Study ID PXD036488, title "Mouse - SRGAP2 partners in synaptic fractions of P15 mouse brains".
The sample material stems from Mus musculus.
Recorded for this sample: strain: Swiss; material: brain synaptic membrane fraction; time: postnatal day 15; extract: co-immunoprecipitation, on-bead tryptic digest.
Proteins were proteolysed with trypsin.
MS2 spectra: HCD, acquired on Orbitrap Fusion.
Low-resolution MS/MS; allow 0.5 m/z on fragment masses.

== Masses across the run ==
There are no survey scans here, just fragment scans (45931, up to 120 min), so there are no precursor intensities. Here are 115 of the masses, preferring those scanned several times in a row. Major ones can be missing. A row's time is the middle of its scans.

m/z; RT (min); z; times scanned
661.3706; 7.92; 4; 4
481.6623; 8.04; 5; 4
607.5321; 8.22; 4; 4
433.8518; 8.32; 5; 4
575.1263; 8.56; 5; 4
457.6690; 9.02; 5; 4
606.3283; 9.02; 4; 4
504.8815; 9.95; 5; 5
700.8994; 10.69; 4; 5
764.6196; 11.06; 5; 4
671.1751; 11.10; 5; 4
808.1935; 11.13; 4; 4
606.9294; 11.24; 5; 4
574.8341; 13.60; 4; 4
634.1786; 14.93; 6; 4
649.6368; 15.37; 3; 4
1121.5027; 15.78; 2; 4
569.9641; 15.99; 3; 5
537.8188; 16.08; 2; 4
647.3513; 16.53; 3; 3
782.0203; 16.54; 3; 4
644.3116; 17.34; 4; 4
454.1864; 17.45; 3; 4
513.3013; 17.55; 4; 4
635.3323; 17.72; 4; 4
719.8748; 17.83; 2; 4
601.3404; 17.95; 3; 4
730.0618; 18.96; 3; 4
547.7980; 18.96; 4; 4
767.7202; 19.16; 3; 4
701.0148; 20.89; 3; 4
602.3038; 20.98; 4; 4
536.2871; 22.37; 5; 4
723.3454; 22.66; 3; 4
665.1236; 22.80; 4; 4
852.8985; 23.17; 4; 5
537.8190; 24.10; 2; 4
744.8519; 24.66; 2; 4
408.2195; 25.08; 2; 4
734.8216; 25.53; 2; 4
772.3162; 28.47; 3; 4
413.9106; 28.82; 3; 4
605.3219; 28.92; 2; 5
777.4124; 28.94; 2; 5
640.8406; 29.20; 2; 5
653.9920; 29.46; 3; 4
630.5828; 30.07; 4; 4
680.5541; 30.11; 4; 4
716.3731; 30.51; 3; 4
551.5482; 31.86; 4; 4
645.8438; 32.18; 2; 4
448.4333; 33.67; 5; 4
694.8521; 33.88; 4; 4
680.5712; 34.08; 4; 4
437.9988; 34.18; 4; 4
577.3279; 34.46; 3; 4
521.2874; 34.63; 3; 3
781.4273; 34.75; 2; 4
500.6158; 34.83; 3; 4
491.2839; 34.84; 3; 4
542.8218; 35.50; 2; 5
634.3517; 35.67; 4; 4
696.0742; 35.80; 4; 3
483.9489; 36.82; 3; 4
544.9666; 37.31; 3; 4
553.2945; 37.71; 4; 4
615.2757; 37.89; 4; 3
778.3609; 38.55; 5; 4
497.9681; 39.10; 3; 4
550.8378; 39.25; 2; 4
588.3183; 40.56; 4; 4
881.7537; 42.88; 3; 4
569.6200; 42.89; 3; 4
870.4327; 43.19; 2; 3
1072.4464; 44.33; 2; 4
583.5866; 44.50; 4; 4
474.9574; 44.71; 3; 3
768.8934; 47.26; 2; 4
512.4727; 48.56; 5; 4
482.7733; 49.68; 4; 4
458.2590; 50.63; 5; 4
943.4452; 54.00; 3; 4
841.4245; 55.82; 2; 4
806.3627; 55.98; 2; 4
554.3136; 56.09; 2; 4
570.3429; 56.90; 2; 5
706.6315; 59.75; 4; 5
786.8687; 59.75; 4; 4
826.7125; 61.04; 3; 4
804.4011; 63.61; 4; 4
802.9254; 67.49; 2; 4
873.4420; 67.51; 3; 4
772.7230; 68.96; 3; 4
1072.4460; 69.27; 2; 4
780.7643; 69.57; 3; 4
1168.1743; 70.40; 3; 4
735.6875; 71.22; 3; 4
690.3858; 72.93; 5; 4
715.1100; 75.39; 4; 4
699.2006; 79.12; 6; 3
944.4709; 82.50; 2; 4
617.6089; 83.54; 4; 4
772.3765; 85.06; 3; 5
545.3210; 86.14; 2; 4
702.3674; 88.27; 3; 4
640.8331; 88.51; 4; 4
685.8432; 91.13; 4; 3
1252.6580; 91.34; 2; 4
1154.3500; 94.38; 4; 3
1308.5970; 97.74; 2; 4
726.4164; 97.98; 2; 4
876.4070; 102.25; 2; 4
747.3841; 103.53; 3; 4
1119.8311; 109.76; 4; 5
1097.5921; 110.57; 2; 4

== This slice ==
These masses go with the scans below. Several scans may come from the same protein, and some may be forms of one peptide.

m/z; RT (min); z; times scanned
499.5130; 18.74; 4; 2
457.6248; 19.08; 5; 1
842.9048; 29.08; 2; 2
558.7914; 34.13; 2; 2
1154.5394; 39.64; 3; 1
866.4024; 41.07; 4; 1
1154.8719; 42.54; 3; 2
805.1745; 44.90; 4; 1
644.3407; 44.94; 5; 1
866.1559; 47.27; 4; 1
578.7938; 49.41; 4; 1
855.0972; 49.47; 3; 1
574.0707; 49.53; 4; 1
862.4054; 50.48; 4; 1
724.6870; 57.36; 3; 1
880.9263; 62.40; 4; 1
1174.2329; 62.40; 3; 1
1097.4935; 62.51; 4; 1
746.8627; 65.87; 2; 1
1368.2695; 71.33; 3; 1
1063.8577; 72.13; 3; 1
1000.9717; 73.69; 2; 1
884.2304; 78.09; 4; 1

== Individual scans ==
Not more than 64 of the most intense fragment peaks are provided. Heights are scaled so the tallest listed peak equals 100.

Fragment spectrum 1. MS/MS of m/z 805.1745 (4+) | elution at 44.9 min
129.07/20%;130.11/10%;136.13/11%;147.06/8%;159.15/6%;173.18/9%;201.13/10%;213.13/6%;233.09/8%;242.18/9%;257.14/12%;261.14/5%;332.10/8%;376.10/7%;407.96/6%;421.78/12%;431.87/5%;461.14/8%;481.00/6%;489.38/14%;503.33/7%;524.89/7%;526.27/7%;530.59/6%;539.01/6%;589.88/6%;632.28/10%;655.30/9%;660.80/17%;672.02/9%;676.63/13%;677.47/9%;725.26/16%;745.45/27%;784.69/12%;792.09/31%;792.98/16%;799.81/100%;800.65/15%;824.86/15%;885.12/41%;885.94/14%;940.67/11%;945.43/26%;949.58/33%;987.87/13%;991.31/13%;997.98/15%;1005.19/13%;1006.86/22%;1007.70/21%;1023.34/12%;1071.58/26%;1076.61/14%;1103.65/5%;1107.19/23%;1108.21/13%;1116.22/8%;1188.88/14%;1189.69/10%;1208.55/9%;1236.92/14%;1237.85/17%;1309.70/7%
Interpreted peaks: 147.06 (y(1)), 784.69 (y(7)), 792.09 (y(14)^2+), 885.12 (y(16)^2+), 949.58 (y(17)^2+), 1006.86 (y(18)^2+), 672.02 (y(18)^3+), 1071.58 (y(19)^2+), 1107.19 (y(20)^2+), 1188.88 (y(21)^2+), 257.14 (b(2)), 632.28 (b(5)), 745.45 (b(6)), 421.78 (b(7)^2+), 503.33 (b(8)^2+), 1076.61 (b(9)), 539.01 (b(9)^2+), 725.26 (b(12)^2+), 201.13 (y(2)-17), 940.67 (y(17)-18^2+), 1208.55 (b(21)-18^2+), 129.07 (y(1)-18 or b(2)^2+), 136.13 (imm. Y)
Match: KKPDYLPYAEDESVDDLAQQKPRSILAK [probable, 90%]
From: U4/U6.U5 tri-snRNP-associated protein 1 (Sart1, Q9Z315)

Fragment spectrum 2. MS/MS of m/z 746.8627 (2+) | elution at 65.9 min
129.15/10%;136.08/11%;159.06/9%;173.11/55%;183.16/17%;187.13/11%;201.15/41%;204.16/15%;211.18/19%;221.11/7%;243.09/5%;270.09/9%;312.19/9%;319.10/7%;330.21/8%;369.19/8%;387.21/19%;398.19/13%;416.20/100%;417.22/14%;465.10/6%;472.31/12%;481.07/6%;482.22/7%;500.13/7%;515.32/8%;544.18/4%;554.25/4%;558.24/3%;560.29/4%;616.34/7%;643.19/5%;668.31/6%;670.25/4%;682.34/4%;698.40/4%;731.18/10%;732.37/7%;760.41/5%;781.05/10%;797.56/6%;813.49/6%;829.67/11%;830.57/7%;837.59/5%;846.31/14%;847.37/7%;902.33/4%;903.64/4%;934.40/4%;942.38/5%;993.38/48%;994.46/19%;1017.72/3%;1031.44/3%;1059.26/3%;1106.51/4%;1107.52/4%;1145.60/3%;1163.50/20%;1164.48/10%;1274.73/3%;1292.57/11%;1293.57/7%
Interpreted peaks: 204.16 (y(2)), 319.10 (y(3)), 416.20 (y(4)), 515.32 (y(5)), 616.34 (y(6)), 846.31 (y(8)), 993.38 (y(9)), 1106.51 (y(10)), 1163.50 (y(11)), 1292.57 (y(12)), 201.15 (b(2)), 330.21 (b(3)), 387.21 (b(4)), 500.13 (b(5)), 129.15 (y(1)-18), 187.13 (y(2)-17), 398.19 (y(4)-18), 1145.60 (y(11)-18), 183.16 (b(2)-18), 312.19 (b(3)-18), 369.19 (b(4)-18), 482.22 (b(5)-18), 173.11 (a(2)), 472.31 (a(5)), 417.22 (y(4) isotope), 847.37 (y(8) isotope), 994.46 (y(9) isotope), 1107.52 (y(10) isotope), 1164.48 (y(11) isotope), 1293.57 (y(12) isotope)
Match: SLEGIFDDTVPDGK [secure, 99%]
From: Rho guanine nucleotide exchange factor TIAM1 (Tiam1, Q60610)

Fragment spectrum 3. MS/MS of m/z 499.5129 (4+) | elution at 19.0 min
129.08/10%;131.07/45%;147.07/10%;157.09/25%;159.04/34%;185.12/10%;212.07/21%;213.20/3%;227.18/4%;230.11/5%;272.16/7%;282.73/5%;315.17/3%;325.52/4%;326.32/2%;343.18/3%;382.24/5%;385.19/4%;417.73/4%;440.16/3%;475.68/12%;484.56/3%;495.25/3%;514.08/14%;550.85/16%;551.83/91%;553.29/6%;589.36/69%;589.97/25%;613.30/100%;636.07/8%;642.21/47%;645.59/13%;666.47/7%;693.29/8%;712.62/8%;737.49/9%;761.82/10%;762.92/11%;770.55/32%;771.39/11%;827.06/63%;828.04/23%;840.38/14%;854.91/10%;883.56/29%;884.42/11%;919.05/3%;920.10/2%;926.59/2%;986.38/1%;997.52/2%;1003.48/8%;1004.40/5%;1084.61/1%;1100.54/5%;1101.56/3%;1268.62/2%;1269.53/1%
Interpreted peaks: 147.07 (y(1)), 282.73 (y(5)^2+), 693.29 (y(6)), 840.38 (y(7)), 1003.48 (y(8)), 1100.54 (y(9)), 550.85 (y(9)^2+), 1268.62 (y(11)), 712.62 (y(12)^2+), 475.68 (y(12)^3+), 770.55 (y(13)^2+), 514.08 (y(13)^3+), 827.06 (y(14)^2+), 551.83 (y(14)^3+), 883.56 (y(15)^2+), 589.36 (y(15)^3+), 919.05 (y(16)^2+), 613.30 (y(16)^3+), 642.21 (y(17)^3+), 159.04 (b(2)), 230.11 (b(3)), 343.18 (b(4)), 129.08 (y(1)-18), 212.07 (b(3)-18), 553.29 (b(6)-18), 131.07 (a(2)), 315.17 (a(4)), 761.82 (y(13)-17^2+ or y(13)-18^2+), 495.25 (precursor-18^4+), 1004.40 (y(8) isotope), 1101.56 (y(9) isotope), 1269.53 (y(11) isotope)
Match: ASALIDRPAPYFERSSSK [secure, 99%]
From: Band 4.1-like protein 3 (Epb41l3, Q9WV92)

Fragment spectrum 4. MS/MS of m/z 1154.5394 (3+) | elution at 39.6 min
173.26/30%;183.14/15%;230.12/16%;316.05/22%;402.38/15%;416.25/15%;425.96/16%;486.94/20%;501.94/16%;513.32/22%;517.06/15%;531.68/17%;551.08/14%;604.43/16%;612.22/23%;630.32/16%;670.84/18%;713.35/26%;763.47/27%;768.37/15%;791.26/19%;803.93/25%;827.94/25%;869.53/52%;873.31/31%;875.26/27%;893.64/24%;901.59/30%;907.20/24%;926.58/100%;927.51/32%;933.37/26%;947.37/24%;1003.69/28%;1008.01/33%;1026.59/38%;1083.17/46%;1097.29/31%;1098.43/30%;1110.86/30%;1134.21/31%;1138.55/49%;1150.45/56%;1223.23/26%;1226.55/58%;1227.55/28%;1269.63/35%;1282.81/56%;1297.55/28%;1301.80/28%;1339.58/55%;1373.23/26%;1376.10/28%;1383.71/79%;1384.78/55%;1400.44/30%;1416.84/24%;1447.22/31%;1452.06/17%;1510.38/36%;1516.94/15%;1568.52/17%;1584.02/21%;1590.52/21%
Interpreted peaks: 768.37 (y(7)), 869.53 (y(8)), 926.58 (y(9)), 1383.71 (y(14)), 907.20 (y(18)^2+), 1373.23 (y(25)^2+), 1416.84 (y(26)^2+), 316.05 (b(3)), 630.32 (b(7)), 1097.29 (b(11)), 1226.55 (b(12)), 1339.58 (b(13)), 947.37 (b(17)^2+), 1297.55 (b(25)^2+), 1376.10 (b(27)^2+), 230.12 (y(2)-18), 402.38 (y(4)-18), 183.14 (b(2)-18), 612.22 (b(7)-18), 173.26 (a(2)), 416.25 (a(5)), 513.32 (b(6)-18 or y(10)^2+), 927.51 (y(9) isotope), 1227.55 (b(12) isotope), 1384.78 (y(14) isotope)
Match: SLDGASVSENHEIYM(+15.99)KDSVSAAEVGTGQYATTK [secure, 99%]
From: Band 4.1-like protein 3 (Epb41l3, Q9WV92)

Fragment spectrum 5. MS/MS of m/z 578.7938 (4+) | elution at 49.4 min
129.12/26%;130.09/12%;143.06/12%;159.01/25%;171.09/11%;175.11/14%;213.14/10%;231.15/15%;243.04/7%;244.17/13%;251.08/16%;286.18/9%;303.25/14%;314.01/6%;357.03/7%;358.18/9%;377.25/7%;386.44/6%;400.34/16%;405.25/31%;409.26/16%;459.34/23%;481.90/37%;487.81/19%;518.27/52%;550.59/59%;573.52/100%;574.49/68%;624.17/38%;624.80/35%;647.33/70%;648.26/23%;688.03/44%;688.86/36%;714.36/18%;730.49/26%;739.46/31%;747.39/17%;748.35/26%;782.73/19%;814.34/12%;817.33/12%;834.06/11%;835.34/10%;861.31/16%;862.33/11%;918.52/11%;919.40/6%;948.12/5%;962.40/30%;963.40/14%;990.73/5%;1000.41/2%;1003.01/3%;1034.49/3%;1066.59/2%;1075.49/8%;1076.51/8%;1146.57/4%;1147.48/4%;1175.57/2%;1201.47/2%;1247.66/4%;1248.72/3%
Interpreted peaks: 175.11 (y(1)), 303.25 (y(2)), 747.39 (y(5)), 861.31 (y(6)), 962.40 (y(7)), 481.90 (y(7)^2+), 1075.49 (y(8)), 1146.57 (y(9)), 1247.66 (y(10)), 624.17 (y(10)^2+), 739.46 (y(12)^2+), 782.73 (y(13)^2+), 405.25 (b(3)), 518.27 (b(4)), 647.33 (b(5)), 748.35 (b(6)), 835.34 (b(7)), 286.18 (y(2)-17), 817.33 (b(7)-18), 918.52 (b(8)-18), 129.12 (a(1)), 377.25 (a(3)), 730.49 (y(12)-18^2+ or b(6)-18), 159.01 (imm. W), 648.26 (b(5) isotope), 862.33 (y(6) isotope), 963.40 (y(7) isotope), 1147.48 (y(9) isotope), 1248.72 (y(10) isotope)
Match: RTFLETSTETALTNEWEKR [secure, 99%]
From: Band 4.1-like protein 3 (Epb41l3, Q9WV92)

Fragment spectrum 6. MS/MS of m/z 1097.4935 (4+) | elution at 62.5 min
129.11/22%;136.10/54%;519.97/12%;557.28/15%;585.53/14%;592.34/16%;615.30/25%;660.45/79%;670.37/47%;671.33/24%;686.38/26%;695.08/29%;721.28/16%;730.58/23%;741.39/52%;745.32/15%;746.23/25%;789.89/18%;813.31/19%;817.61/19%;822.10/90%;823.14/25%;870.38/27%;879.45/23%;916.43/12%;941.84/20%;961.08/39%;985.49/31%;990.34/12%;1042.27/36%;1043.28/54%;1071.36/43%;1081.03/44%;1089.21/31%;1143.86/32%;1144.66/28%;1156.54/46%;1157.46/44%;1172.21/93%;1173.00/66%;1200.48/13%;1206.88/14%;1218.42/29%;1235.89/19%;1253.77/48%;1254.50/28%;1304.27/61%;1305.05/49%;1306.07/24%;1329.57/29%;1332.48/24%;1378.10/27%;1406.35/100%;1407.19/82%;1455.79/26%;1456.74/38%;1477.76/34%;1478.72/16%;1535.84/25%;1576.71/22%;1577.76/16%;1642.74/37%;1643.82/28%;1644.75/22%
Interpreted peaks: 615.30 (y(5)), 1329.57 (y(11)), 1642.74 (y(14)), 822.10 (y(14)^2+), 879.45 (y(15)^2+), 961.08 (y(16)^2+), 1143.86 (y(19)^2+), 1172.21 (y(20)^2+), 1253.77 (y(21)^2+), 1304.27 (y(22)^2+), 1406.35 (y(24)^2+), 1455.79 (y(25)^2+), 557.28 (b(5)), 670.37 (b(6)), 741.39 (b(7)), 870.38 (b(8)), 985.49 (b(9)), 1156.54 (b(11)), 660.45 (b(12)^2+), 1477.76 (b(14)), 1576.71 (b(15)), 817.61 (b(16)^2+), 129.11 (a(1)), 136.10 (imm. Y), 671.33 (b(6) isotope), 1478.72 (b(14) isotope), 1577.76 (b(15) isotope), 1643.82 (y(14) isotope)
Match: RLSEALAEDGNYSAVGFTYGSDYYDPSEPTEEEEPSKQR [secure, 99%]
From: Splicing factor, suppressor of white-apricot homolog (Sfswap, Q3USH5)

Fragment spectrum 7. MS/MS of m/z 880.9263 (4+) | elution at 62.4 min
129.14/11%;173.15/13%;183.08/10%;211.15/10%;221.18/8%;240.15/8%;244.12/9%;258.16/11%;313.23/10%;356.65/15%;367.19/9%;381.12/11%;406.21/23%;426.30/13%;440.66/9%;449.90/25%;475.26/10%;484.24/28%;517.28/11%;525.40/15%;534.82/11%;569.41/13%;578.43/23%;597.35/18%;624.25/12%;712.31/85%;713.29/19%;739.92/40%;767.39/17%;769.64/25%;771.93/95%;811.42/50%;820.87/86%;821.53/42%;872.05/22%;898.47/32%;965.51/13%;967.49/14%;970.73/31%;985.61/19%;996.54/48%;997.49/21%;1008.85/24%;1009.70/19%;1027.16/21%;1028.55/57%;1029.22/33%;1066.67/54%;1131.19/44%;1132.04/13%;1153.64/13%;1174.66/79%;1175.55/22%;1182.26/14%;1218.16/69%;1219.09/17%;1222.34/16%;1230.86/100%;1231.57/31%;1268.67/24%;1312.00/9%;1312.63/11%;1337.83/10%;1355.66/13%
Interpreted peaks: 517.28 (y(4)), 965.51 (y(16)^2+), 1008.85 (y(17)^2+), 1066.67 (y(18)^2+), 1131.19 (y(19)^2+), 1174.66 (y(20)^2+), 1218.16 (y(21)^2+), 1268.67 (y(22)^2+), 1312.00 (y(23)^2+), 1355.66 (y(24)^2+), 484.24 (b(4)), 597.35 (b(5)), 712.31 (b(6)), 356.65 (b(6)^2+), 811.42 (b(7)), 406.21 (b(7)^2+), 898.47 (b(8)), 449.90 (b(8)^2+), 985.61 (b(9)), 258.16 (y(2)-18), 367.19 (b(3)-18), 967.49 (b(9)-18), 244.12 (a(2)), 129.14 (a(1) or y(1)-18), 713.29 (b(6) isotope)
Match: RDIVLDVSSTSSEDSDEENEELNKLQALQEK [probable, 90%]
From: Protein SREK1IP1 (Srek1ip1, Q4V9W2)

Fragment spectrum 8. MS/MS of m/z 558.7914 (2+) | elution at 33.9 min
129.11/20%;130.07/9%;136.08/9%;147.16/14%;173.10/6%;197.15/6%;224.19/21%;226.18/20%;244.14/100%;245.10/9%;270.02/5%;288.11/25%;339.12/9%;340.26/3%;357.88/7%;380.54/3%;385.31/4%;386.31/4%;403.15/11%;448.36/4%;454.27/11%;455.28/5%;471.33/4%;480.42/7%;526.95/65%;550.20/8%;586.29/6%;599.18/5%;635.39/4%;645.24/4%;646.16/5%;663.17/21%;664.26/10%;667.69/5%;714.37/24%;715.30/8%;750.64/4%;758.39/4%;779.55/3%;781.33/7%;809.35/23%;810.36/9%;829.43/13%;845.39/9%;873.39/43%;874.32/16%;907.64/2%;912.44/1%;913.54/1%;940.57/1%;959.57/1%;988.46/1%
Interpreted peaks: none
Match: unidentified

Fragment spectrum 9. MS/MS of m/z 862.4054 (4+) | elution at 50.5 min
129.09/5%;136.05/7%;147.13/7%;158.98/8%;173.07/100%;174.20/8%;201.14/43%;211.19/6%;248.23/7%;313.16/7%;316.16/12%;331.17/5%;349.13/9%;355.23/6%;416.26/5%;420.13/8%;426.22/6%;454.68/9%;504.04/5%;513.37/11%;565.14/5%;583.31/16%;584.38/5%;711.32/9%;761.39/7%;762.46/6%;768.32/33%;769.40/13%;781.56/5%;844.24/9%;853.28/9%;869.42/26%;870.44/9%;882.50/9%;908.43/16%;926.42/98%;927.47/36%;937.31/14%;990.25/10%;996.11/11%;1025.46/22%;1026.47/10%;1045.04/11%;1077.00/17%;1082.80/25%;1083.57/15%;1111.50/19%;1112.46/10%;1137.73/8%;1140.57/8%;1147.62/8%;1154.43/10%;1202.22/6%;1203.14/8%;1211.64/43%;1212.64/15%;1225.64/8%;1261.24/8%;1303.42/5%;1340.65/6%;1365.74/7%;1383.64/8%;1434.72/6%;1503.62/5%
Against scan 4, this peptide measures about 15.00 Da lighter. The peaks in common include scan 4's b(3), y(7), y(8), y(9) and y(14).
Interpreted peaks: 147.13 (y(1)), 248.23 (y(2)), 349.13 (y(3)), 420.13 (y(4)), 583.31 (y(5)), 711.32 (y(6)), 768.32 (y(7)), 869.42 (y(8)), 926.42 (y(9)), 1025.46 (y(10)), 513.37 (y(10)^2+), 1154.43 (y(11)), 1225.64 (y(12)), 1383.64 (y(14)), 1082.80 (y(31)^3+), 201.14 (b(2)), 316.16 (b(3)), 1340.65 (b(13)), 1503.62 (b(14)), 1111.50 (b(21)^2+), 1211.64 (b(23)^2+), 1261.24 (b(24)^2+), 129.09 (y(1)-18), 331.17 (y(3)-18), 908.43 (y(9)-18), 355.23 (b(4)-18), 426.22 (b(5)-18), 173.07 (a(2)), 416.26 (a(5)), 136.05 (imm. Y), 584.38 (y(5) isotope), 769.40 (y(7) isotope), 870.44 (y(8) isotope), 927.47 (y(9) isotope), 1026.47 (y(10) isotope)
Match: SLDGASVSEN(+0.98)HEIYMKDSVSAAEVGTGQYATTK [probable, 85%]
From: Band 4.1-like protein 3 (Epb41l3, Q9WV92)

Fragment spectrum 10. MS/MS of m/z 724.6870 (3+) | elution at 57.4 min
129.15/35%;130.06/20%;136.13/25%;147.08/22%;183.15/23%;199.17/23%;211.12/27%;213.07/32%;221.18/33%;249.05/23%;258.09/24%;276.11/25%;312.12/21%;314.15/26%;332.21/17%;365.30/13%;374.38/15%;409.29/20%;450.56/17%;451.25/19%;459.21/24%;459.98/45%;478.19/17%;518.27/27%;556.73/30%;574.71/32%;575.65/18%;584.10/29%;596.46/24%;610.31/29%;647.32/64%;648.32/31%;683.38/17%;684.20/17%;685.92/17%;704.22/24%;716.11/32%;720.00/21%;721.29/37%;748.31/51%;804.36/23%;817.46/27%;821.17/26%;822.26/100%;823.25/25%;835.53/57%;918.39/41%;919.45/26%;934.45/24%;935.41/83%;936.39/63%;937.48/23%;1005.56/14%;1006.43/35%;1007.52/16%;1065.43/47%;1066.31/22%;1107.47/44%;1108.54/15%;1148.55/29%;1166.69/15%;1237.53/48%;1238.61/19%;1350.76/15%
Against scan 5, this peptide measures about 140.11 Da lighter. The peaks in common include scan 5's b(4), b(5) and b(6). Shifted by that mass: that scan's y(6) to 721.29 (y(5) here), y(7) to 822.26 (y(6) here), y(8) to 935.41 (y(7) here), y(9) to 1006.43 (y(8) here), y(10) to 1107.47 (y(9) here).
Interpreted peaks: 147.08 (y(1)), 276.11 (y(2)), 478.19 (y(3)), 721.29 (y(5)), 822.26 (y(6)), 935.41 (y(7)), 1006.43 (y(8)), 1107.47 (y(9)), 258.09 (b(2)), 518.27 (b(4)), 647.32 (b(5)), 748.31 (b(6)), 1065.43 (b(9)), 584.10 (b(10)^2+), 1237.53 (b(11)), 1350.76 (b(12)), 804.36 (y(6)-18), 817.46 (b(7)-18), 1148.55 (b(10)-18), 574.71 (b(10)-18^2+), 129.15 (a(1) or y(1)-18), 918.39 (b(8)-18 or y(7)-17), 648.32 (b(5) isotope), 823.25 (y(6) isotope), 1007.52 (y(8) isotope), 1066.31 (b(9) isotope), 1108.54 (y(9) isotope), 1238.61 (b(11) isotope)
Match: RTFLETSTETALTNEW(+15.99)EK [probable, 90%]
From: Band 4.1-like protein 3 (Epb41l3, Q9WV92)

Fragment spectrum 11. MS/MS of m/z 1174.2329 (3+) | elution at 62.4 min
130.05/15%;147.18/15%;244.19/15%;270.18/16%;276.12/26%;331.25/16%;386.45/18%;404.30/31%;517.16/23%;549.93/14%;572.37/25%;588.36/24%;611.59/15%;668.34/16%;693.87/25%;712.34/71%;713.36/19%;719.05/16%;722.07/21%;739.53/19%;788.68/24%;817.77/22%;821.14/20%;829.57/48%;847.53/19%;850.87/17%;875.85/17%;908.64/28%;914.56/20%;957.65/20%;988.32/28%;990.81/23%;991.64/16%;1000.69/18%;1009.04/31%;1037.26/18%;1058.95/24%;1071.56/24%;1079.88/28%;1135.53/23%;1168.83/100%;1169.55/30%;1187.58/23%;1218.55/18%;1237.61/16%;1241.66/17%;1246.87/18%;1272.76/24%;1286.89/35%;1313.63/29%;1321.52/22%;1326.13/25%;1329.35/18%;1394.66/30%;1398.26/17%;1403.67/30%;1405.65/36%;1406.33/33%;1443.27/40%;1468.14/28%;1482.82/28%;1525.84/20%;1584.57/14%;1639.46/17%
Same neutral mass as scan 7, at another charge and at about the same time. Shared peaks include that scan's b(6), y(4), y(17)^2+ and y(21)^2+.
Interpreted peaks: 147.18 (y(1)), 276.12 (y(2)), 404.30 (y(3)), 517.16 (y(4)), 588.36 (y(5)), 829.57 (y(7)), 957.65 (y(8)), 1071.56 (y(9)), 1313.63 (y(11)), 722.07 (y(12)^2+), 1009.04 (y(17)^2+), 1218.55 (y(21)^2+), 1405.65 (y(25)^2+), 712.34 (b(6)), 130.05 (y(1)-17), 244.19 (a(2)), 713.36 (b(6) isotope)
Match: RDIVLDVSSTSSEDSDEENEELNKLQALQEK [probable, 90%]
From: Protein SREK1IP1 (Srek1ip1, Q4V9W2)

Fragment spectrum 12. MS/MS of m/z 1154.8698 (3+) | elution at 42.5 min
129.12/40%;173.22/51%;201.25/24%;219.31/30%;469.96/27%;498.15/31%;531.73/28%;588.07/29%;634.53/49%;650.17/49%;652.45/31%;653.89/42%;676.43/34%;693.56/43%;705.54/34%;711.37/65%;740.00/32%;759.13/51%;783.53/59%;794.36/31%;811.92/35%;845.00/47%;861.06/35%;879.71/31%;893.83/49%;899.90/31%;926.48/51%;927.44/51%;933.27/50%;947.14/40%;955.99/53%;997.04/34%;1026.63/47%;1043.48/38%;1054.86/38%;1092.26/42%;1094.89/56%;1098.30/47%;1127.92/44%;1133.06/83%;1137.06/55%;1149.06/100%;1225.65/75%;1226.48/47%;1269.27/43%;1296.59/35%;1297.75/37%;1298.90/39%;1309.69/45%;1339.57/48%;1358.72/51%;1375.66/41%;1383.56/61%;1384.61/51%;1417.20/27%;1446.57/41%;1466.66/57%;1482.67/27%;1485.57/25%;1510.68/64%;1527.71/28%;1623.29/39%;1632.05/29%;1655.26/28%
Interpreted peaks: 927.44 (y(9)), 1026.63 (y(10)), 1384.61 (y(14)), 1417.20 (y(26)^2+), 1466.66 (y(27)^2+), 1510.68 (y(28)^2+), 1632.05 (y(31)^2+), 201.25 (b(2)), 1339.57 (b(13)), 947.14 (b(17)^2+), 1485.57 (b(14)-17), 1149.06 (precursor-18^3+)
Match: SLDGASVSENHEIYM(+15.99)KDSVSAAEVGTGQ(+0.98)YATTK [outside chance, 20%]; SLDGASVSENHEIYM(+15.99)KDSVSAAEVGTGQYATTK picked at isotope +1 [outside chance, 5%]; SLDGASVSEN(+0.98)HEIYM(+15.99)KDSVSAAEVGTGQYATTK [outside chance, 5%]
From: Band 4.1-like protein 3 (Epb41l3, Q9WV92), if the peptide is right

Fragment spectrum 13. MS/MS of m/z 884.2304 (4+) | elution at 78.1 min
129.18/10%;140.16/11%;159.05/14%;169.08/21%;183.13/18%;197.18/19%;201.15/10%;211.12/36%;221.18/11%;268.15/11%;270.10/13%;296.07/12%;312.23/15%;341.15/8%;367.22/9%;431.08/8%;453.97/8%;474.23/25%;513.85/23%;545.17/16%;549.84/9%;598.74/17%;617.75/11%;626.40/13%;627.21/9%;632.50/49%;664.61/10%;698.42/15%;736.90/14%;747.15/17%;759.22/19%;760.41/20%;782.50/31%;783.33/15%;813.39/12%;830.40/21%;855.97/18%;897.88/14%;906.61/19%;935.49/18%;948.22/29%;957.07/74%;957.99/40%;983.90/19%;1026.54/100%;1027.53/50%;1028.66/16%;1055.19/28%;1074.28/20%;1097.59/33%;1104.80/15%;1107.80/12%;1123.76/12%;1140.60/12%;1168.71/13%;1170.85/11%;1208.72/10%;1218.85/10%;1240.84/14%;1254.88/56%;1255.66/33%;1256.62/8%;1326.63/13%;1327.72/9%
Interpreted peaks: 474.23 (y(4)), 545.17 (y(5)), 830.40 (y(8)), 1026.54 (y(10)), 1097.59 (y(11)), 1168.71 (y(12)), 1326.63 (y(14)), 747.15 (b(14)^2+), 782.50 (b(15)^2+), 855.97 (b(16)^2+), 906.61 (b(17)^2+), 957.07 (b(18)^2+), 1055.19 (b(20)^2+), 1104.80 (b(21)^2+), 1140.60 (b(22)^2+), 1254.88 (b(25)^2+), 268.15 (b(2)-18), 813.39 (y(8)-17 or b(24)^3+), 1027.53 (y(10) isotope), 1327.72 (y(14) isotope)
Match: REEAARLAQEAPGLAFTTPVVASAAPVATLAPTTR [probable, 90%]
From: Calmodulin-regulated spectrin-associated protein 3 (Camsap3, Q80VC9)

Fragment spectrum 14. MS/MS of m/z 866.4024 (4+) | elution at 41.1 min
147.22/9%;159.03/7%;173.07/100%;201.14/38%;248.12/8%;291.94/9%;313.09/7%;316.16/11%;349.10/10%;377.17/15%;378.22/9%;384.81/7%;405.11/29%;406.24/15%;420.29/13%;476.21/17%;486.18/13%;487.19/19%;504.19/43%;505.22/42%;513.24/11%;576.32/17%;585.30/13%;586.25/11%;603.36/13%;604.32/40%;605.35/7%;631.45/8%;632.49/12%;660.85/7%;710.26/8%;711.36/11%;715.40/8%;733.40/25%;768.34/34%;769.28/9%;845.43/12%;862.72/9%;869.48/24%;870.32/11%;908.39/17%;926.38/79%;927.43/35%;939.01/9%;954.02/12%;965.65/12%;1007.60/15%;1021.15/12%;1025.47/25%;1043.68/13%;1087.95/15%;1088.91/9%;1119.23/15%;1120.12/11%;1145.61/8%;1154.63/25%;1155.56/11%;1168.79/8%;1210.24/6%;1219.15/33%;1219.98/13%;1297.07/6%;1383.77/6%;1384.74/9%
Compared with scan 4, this peptide measures about 0.98 Da heavier. Shared peaks include scan 4's b(3), y(7), y(8), y(9) and y(14).
Interpreted peaks: 147.22 (y(1)), 248.12 (y(2)), 349.10 (y(3)), 420.29 (y(4)), 711.36 (y(6)), 768.34 (y(7)), 384.81 (y(7)^2+), 869.48 (y(8)), 926.38 (y(9)), 1025.47 (y(10)), 1154.63 (y(11)), 1383.77 (y(14)), 201.14 (b(2)), 316.16 (b(3)), 1219.15 (b(23)^2+), 908.39 (y(9)-18), 173.07 (a(2)), 513.24 (b(6)-18 or y(10)^2+), 769.28 (y(7) isotope), 870.32 (y(8) isotope), 927.43 (y(9) isotope), 1155.56 (y(11) isotope)
Match: SLDGASVSEN(+0.98)HEIYM(+15.99)KDSVSAAEVGTGQYATTK [uncertain, 60%]; SLDGASVSENHEIYM(+15.99)KDSVSAAEVGTGQYATTK picked at isotope +1 [outside chance, 5%]
From: Band 4.1-like protein 3 (Epb41l3, Q9WV92), if the peptide is right

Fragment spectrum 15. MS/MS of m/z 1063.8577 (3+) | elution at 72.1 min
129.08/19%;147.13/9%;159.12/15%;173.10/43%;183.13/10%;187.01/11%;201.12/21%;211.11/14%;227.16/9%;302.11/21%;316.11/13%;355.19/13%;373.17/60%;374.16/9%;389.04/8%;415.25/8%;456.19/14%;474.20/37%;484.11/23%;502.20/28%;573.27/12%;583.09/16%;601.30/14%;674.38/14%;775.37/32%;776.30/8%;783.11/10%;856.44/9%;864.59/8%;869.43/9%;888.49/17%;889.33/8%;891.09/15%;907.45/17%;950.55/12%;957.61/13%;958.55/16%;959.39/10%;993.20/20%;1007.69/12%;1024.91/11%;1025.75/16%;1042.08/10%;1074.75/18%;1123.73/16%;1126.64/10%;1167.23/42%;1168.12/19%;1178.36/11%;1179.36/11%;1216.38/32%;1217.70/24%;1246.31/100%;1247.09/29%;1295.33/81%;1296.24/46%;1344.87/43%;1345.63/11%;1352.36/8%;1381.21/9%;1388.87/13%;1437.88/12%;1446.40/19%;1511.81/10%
Interpreted peaks: 147.13 (y(1)), 474.20 (y(4)), 573.27 (y(5)), 674.38 (y(6)), 775.37 (y(7)), 888.49 (y(8)), 1511.81 (y(13)), 1042.08 (y(19)^2+), 1123.73 (y(20)^2+), 1216.38 (y(22)^2+), 1295.33 (y(24)^2+), 1344.87 (y(25)^2+), 1437.88 (y(27)^2+), 201.12 (b(2)), 316.11 (b(3)), 502.20 (b(5)), 601.30 (b(6)), 129.08 (y(1)-18), 456.19 (y(4)-18), 856.44 (y(16)-98^2+), 957.61 (y(18)-98^2+), 993.20 (y(19)-98^2+), 1074.75 (y(20)-98^2+), 1167.23 (y(22)-98^2+), 1217.70 (y(23)-98^2+), 1246.31 (y(24)-98^2+), 1388.87 (y(27)-98^2+), 1446.40 (y(28)-98^2+), 183.13 (b(2)-18), 484.11 (b(5)-18), 173.10 (a(2)), 187.01 (y(3)^2+ or b(4)^2+), 355.19 (b(4)-18 or y(3)-18), 373.17 (y(3) or b(4)), 776.30 (y(7) isotope), 889.33 (y(8) isotope)
Match: SLDGEVGTGQYATTKGIS(+79.97)QTNLITTVTPEK [uncertain, 40%]; SLDGEVGTGQYATTKGISQT(+79.97)NLITTVTPEK [uncertain, 40%]; SLDGEVGTGQYATT(+79.97)KGISQTNLITTVTPEK [outside chance, 5%]
From: a variant or close relative of Band 4.1-like protein 3 (Epb41l3, Q9WV92)

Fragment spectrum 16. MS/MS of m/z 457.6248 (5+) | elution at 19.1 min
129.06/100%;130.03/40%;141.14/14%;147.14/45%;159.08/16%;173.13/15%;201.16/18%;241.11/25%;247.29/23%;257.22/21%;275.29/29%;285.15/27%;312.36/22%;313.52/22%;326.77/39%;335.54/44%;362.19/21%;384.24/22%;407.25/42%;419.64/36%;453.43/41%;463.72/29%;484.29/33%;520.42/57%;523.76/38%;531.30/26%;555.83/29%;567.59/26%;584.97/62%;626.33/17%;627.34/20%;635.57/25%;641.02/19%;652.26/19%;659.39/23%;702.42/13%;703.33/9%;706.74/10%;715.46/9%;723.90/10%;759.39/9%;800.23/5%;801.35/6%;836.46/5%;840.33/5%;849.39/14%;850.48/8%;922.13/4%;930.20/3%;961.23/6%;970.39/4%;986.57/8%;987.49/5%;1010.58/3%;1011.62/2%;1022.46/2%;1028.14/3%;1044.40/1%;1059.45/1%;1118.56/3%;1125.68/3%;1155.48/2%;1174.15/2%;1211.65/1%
Interpreted peaks: 147.14 (y(1)), 275.29 (y(2)), 702.42 (y(6)), 849.39 (y(7)), 986.57 (y(8)), 659.39 (y(11)^2+), 723.90 (y(12)^2+), 759.39 (y(13)^2+), 635.57 (y(17)^3+), 285.15 (b(5)^2+), 335.54 (b(6)^2+), 384.24 (b(7)^2+), 419.64 (b(8)^2+), 484.29 (b(9)^2+), 970.39 (b(17)^2+), 129.06 (y(1)-18), 257.22 (y(2)-18), 652.26 (b(6)-18), 850.48 (y(7) isotope), 987.49 (y(8) isotope)
Match: SHRGMTPAEAEMHFLENAKK [secure, 99%]
From: Band 4.1-like protein 3 (Epb41l3, Q9WV92)

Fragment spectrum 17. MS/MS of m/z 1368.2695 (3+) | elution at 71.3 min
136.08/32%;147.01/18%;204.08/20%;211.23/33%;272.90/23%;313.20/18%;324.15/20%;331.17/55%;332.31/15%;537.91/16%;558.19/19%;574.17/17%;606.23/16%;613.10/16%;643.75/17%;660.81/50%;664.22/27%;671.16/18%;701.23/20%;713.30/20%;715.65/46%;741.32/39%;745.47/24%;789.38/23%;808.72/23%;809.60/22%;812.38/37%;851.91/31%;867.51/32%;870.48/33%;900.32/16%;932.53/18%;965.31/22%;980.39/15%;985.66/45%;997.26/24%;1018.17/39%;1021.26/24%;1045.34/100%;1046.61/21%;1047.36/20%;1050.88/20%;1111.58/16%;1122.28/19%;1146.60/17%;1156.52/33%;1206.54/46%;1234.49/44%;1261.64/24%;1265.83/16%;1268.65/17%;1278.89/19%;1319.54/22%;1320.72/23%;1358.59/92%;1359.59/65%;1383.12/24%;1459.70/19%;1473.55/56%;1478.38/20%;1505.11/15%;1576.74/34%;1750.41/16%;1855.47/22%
Compared with scan 6, this peptide measures about 284.16 Da lighter. The peaks in common include that scan's b(7), b(8), b(9), b(11), b(12)^2+ and b(15). Moved by the same mass, divided by the ion's charge: scan 6's y(5) to 331.17 (y(3) here), y(11) to 1045.34 (y(9) here), y(14) to 1358.59 (y(12) here), y(21)^2+ to 1111.58 (y(19)^2+ here).
Interpreted peaks: 147.01 (y(1)), 331.17 (y(3)), 1045.34 (y(9)), 1261.64 (y(11)), 1358.59 (y(12)), 1473.55 (y(13)), 900.32 (y(15)^2+), 1111.58 (y(19)^2+), 741.32 (b(7)), 870.48 (b(8)), 985.66 (b(9)), 1156.52 (b(11)), 1319.54 (b(12)), 660.81 (b(12)^2+), 1576.74 (b(15)), 789.38 (b(15)^2+), 1234.49 (b(23)^2+), 313.20 (y(3)-18), 701.23 (y(6)-17), 1459.70 (b(14)-18), 932.53 (b(18)-18^2+), 136.08 (imm. Y), 1359.59 (y(12) isotope)
Match: RLSEALAEDGNYSAVGFTYGSDYYDPSEPTEEEEPSK [probable, 90%]
From: Splicing factor, suppressor of white-apricot homolog (Sfswap, Q3USH5)

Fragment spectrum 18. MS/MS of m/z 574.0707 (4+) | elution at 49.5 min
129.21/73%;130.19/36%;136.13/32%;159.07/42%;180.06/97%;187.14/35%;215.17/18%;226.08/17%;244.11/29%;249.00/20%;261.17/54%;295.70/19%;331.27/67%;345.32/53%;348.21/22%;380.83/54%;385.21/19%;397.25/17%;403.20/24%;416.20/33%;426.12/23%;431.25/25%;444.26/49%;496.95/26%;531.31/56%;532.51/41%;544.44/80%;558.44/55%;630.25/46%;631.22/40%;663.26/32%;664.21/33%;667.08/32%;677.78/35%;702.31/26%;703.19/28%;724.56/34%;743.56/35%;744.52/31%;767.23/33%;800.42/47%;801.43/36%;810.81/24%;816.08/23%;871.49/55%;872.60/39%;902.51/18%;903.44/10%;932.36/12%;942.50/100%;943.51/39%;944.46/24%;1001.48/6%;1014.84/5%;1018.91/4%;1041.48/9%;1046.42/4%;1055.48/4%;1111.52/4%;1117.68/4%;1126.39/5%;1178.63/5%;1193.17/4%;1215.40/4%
Interpreted peaks: 444.26 (y(4)), 531.31 (y(5)), 630.25 (y(6)), 743.56 (y(7)), 800.42 (y(8)), 871.49 (y(9)), 942.50 (y(10)), 1041.48 (y(11)), 1178.63 (y(12)), 816.08 (y(16)^2+), 544.44 (y(16)^3+), 261.17 (b(2)), 348.21 (b(3)), 663.26 (b(6)), 1001.48 (b(9)), 558.44 (b(10)^2+), 244.11 (b(2)-17), 431.25 (b(4)-18), 872.60 (y(9) isotope), 943.51 (y(10) isotope)
Match: LM(+15.99)STVDPKLNHVAAGLVSPSLK [secure, 99%]
From: Serine and arginine-rich splicing factor 11 (Srsf11, E9Q6E5)

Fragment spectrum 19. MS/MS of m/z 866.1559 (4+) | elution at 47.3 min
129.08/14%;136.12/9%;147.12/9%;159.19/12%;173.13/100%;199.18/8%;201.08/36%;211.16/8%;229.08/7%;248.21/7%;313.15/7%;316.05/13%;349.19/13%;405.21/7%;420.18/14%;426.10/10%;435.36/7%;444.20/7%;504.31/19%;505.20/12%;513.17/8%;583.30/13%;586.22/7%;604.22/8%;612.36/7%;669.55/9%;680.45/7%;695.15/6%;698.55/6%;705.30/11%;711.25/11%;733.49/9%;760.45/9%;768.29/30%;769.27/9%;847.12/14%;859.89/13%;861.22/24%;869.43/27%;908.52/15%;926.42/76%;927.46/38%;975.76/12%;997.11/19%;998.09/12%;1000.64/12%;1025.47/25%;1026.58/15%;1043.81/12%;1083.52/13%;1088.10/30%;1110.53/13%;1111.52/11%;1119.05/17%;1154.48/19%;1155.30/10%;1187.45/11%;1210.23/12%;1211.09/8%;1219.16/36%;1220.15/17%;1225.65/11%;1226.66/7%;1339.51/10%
The same neutral mass as scan 4, at another charge, but 8 min later. The peaks in common include that scan's b(3), b(13), y(7), y(8) and y(9).
Interpreted peaks: 147.12 (y(1)), 248.21 (y(2)), 349.19 (y(3)), 420.18 (y(4)), 583.30 (y(5)), 711.25 (y(6)), 768.29 (y(7)), 869.43 (y(8)), 435.36 (y(8)^2+), 926.42 (y(9)), 1025.47 (y(10)), 1154.48 (y(11)), 1225.65 (y(12)), 1088.10 (y(31)^3+), 201.08 (b(2)), 316.05 (b(3)), 444.20 (b(5)), 1339.51 (b(13)), 1083.52 (b(20)^2+), 1219.16 (b(23)^2+), 129.08 (y(1)-18), 612.36 (b(7)-18), 1210.23 (b(23)-18^2+), 173.13 (a(2)), 513.17 (b(6)-18 or y(10)^2+), 136.12 (imm. Y), 769.27 (y(7) isotope), 927.46 (y(9) isotope), 1026.58 (y(10) isotope), 1155.30 (y(11) isotope), 1226.66 (y(12) isotope)
Match: SLDGASVSENHEIYM(+15.99)KDSVSAAEVGTGQYATTK [secure, 99%]
From: Band 4.1-like protein 3 (Epb41l3, Q9WV92)

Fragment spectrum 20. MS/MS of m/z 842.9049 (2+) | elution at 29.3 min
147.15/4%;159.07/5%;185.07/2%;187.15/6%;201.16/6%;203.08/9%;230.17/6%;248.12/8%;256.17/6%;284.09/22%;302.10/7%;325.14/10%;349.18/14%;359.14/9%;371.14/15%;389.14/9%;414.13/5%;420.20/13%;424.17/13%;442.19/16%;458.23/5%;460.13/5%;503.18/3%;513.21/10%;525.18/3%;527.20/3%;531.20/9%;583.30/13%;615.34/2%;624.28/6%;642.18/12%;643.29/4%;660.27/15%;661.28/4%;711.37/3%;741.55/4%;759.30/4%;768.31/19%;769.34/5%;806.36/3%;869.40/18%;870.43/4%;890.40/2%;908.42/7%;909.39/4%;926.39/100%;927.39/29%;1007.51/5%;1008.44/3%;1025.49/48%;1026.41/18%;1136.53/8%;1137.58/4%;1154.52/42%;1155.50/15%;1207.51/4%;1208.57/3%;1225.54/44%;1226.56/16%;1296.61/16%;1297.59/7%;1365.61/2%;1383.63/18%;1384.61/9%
Against scan 9, this peptide measures about 1761.80 Da lighter. Shared peaks include scan 9's y(6), y(7), y(8), y(9), y(10), y(11), y(12) and y(14).
Interpreted peaks: 147.15 (y(1)), 248.12 (y(2)), 349.18 (y(3)), 420.20 (y(4)), 583.30 (y(5)), 711.37 (y(6)), 768.31 (y(7)), 869.40 (y(8)), 926.39 (y(9)), 1025.49 (y(10)), 1154.52 (y(11)), 1225.54 (y(12)), 1296.61 (y(13)), 1383.63 (y(14)), 203.08 (b(2)), 302.10 (b(3)), 389.14 (b(4)), 460.13 (b(5)), 531.20 (b(6)), 660.27 (b(7)), 759.30 (b(8)), 230.17 (y(2)-18), 908.42 (y(9)-18), 1007.51 (y(10)-18), 1136.53 (y(11)-18), 1207.51 (y(12)-18), 1365.61 (y(14)-18), 185.07 (b(2)-18), 284.09 (b(3)-18), 371.14 (b(4)-18), 442.19 (b(5)-18), 513.21 (b(6)-18), 642.18 (b(7)-18), 503.18 (a(6)), 643.29 (b(7)-18 isotope), 661.28 (b(7) isotope), 769.34 (y(7) isotope), 870.43 (y(8) isotope), 927.39 (y(9) isotope), 1026.41 (y(10) isotope), 1155.50 (y(11) isotope), 1226.56 (y(12) isotope), 1297.59 (y(13) isotope), 1384.61 (y(14) isotope)
Match: DSVSAAEVGTGQYATTK [secure, 99%]
From: Band 4.1-like protein 3 (Epb41l3, Q9WV92)

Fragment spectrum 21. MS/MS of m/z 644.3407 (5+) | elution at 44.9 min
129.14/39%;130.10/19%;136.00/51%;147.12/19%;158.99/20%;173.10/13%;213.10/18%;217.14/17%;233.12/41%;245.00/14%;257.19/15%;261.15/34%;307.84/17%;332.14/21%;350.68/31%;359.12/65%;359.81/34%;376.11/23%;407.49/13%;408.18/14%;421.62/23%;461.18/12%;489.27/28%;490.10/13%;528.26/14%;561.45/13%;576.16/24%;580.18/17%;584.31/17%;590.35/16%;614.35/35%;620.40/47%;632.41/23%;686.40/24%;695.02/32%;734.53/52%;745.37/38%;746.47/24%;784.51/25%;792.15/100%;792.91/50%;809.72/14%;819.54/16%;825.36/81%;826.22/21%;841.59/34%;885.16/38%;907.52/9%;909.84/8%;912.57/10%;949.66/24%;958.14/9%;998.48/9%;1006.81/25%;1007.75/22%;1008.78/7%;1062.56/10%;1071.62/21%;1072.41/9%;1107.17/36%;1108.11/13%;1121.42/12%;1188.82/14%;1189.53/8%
Same neutral mass as scan 1, at another charge and at about the same time. Shared peaks include that scan's y(1), y(7), y(14)^2+, y(16)^2+, y(17)^2+, y(19)^2+, y(20)^2+ and y(21)^2+.
Interpreted peaks: 147.12 (y(1)), 784.51 (y(7)), 912.57 (y(8)), 620.40 (y(11)^2+), 734.53 (y(13)^2+), 792.15 (y(14)^2+), 841.59 (y(15)^2+), 561.45 (y(15)^3+), 885.16 (y(16)^2+), 949.66 (y(17)^2+), 1071.62 (y(19)^2+), 1107.17 (y(20)^2+), 1188.82 (y(21)^2+), 257.19 (b(2)), 632.41 (b(5)), 745.37 (b(6)), 614.35 (b(5)-18), 129.14 (y(1)-18 or b(2)^2+), 825.36 (y(22)^3+ or b(7)-17), 136.00 (imm. Y)
Match: KKPDYLPYAEDESVDDLAQQKPRSILAK [secure, 99%]
From: U4/U6.U5 tri-snRNP-associated protein 1 (Sart1, Q9Z315)

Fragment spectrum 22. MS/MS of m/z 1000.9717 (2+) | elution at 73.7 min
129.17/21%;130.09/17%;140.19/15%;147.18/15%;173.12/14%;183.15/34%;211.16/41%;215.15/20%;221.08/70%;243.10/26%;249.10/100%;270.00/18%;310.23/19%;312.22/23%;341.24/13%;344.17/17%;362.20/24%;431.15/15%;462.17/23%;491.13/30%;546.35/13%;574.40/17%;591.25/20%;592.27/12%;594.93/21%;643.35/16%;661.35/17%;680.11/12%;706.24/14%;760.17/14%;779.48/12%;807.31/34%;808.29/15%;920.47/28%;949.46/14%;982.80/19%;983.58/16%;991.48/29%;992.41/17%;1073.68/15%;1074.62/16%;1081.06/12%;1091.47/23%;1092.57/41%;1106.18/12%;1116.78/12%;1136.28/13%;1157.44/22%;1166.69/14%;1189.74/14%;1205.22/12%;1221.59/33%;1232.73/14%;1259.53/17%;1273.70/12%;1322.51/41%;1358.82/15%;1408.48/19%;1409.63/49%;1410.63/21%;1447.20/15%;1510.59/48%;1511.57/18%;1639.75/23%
Interpreted peaks: 147.18 (y(1)), 462.17 (y(3)), 591.25 (y(4)), 706.24 (y(5)), 807.31 (y(6)), 920.47 (y(7)), 991.48 (y(8)), 1092.57 (y(9)), 1221.59 (y(10)), 1322.51 (y(11)), 1409.63 (y(12)), 1510.59 (y(13)), 1639.75 (y(14)), 249.10 (b(2)), 362.20 (b(3)), 491.13 (b(4)), 592.27 (b(5)), 129.17 (y(1)-18), 344.17 (b(3)-18), 661.35 (b(6)-18), 221.08 (a(2)), 808.29 (y(6) isotope), 1511.57 (y(13) isotope)
Match: TFLETSTETALTN(+0.98)EWEK [secure, 99%]
From: Band 4.1-like protein 3 (Epb41l3, Q9WV92)

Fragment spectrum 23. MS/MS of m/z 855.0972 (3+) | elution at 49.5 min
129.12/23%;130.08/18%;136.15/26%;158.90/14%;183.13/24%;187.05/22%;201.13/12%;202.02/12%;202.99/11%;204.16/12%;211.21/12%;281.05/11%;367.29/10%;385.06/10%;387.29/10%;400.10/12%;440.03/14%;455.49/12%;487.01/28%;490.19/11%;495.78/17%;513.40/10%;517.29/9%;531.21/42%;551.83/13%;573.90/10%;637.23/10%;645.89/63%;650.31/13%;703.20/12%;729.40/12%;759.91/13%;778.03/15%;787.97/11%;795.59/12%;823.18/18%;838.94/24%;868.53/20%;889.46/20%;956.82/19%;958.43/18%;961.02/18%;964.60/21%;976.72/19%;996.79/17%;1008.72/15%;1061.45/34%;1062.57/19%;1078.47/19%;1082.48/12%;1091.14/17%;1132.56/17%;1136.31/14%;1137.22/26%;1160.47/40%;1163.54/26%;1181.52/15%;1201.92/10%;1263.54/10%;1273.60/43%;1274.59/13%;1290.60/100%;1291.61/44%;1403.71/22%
Interpreted peaks: 204.16 (y(2)), 400.10 (y(4)), 1078.47 (y(9)), 1290.60 (y(11)), 645.89 (y(11)^2+), 1403.71 (y(12)), 1061.45 (b(10)), 531.21 (b(10)^2+), 1160.47 (b(11)), 1273.60 (b(12)), 1082.48 (b(19)^2+), 187.05 (y(2)-17 or b(3)^2+), 136.15 (imm. Y), 1062.57 (b(10) isotope), 1274.59 (b(12) isotope), 1291.61 (y(11) isotope)
Match: SERDVSTSQAVLPDDFPRYPVGK [probable, 90%]
From: Insulin-like growth factor 2 (Igf2, P09535)

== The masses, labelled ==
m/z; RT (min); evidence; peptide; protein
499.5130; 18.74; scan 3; ASALIDRPAPYFERSSSK; Epb41l3
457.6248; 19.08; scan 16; SHRGMTPAEAEMHFLENAKK; Epb41l3
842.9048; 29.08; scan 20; DSVSAAEVGTGQYATTK; Epb41l3
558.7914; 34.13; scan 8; unknown; -
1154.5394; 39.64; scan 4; SLDGASVSENHEIYM(+15.99)KDSVSAAEVGTGQYATTK; Epb41l3
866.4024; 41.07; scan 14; SLDGASVSEN(+0.98)HEIYM(+15.99)KDSVSAAEVGTGQYATTK (uncertain); Epb41l3, if the peptide is right
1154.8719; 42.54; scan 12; SLDGASVSENHEIYM(+15.99)KDSVSAAEVGTGQ(+0.98)YATTK (only a guess); Epb41l3, if the peptide is right
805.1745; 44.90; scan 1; KKPDYLPYAEDESVDDLAQQKPRSILAK; Sart1
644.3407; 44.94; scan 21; KKPDYLPYAEDESVDDLAQQKPRSILAK; Sart1
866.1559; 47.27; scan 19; SLDGASVSENHEIYM(+15.99)KDSVSAAEVGTGQYATTK; Epb41l3
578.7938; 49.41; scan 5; RTFLETSTETALTNEWEKR; Epb41l3
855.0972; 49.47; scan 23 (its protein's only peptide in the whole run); SERDVSTSQAVLPDDFPRYPVGK; Igf2 (rests on one peptide)
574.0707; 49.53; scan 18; LM(+15.99)STVDPKLNHVAAGLVSPSLK; Srsf11
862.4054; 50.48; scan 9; SLDGASVSEN(+0.98)HEIYMKDSVSAAEVGTGQYATTK; Epb41l3
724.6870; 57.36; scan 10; RTFLETSTETALTNEW(+15.99)EK; Epb41l3
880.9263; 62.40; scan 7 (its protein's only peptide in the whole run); RDIVLDVSSTSSEDSDEENEELNKLQALQEK; Srek1ip1 (rests on one peptide)
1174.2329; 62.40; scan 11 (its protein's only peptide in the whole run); RDIVLDVSSTSSEDSDEENEELNKLQALQEK; Srek1ip1 (rests on one peptide)
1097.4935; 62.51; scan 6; RLSEALAEDGNYSAVGFTYGSDYYDPSEPTEEEEPSKQR; Sfswap
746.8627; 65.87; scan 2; SLEGIFDDTVPDGK; Tiam1
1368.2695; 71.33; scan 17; RLSEALAEDGNYSAVGFTYGSDYYDPSEPTEEEEPSK; Sfswap
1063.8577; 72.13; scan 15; SLDGEVGTGQYATTKGIS(+79.97)QTNLITTVTPEK (site uncertain); a variant or close relative of Epb41l3
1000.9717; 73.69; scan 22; TFLETSTETALTN(+0.98)EWEK; Epb41l3
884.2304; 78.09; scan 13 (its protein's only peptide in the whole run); REEAARLAQEAPGLAFTTPVVASAAPVATLAPTTR; Camsap3 (rests on one peptide)

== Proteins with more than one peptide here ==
- Scans 3, 4, 5, 9, 10, 15, 16, 19, 20 and 22: 8 peptides of Band 4.1-like protein 3 (Epb41l3, Q9WV92) or of its close relatives. Scans 12 and 14 may belong here too.
- Scans 6 and 17: 2 peptides of Splicing factor, suppressor of white-apricot homolog (Sfswap, Q3USH5). These scans cover residues 135-173 of its 945 residues.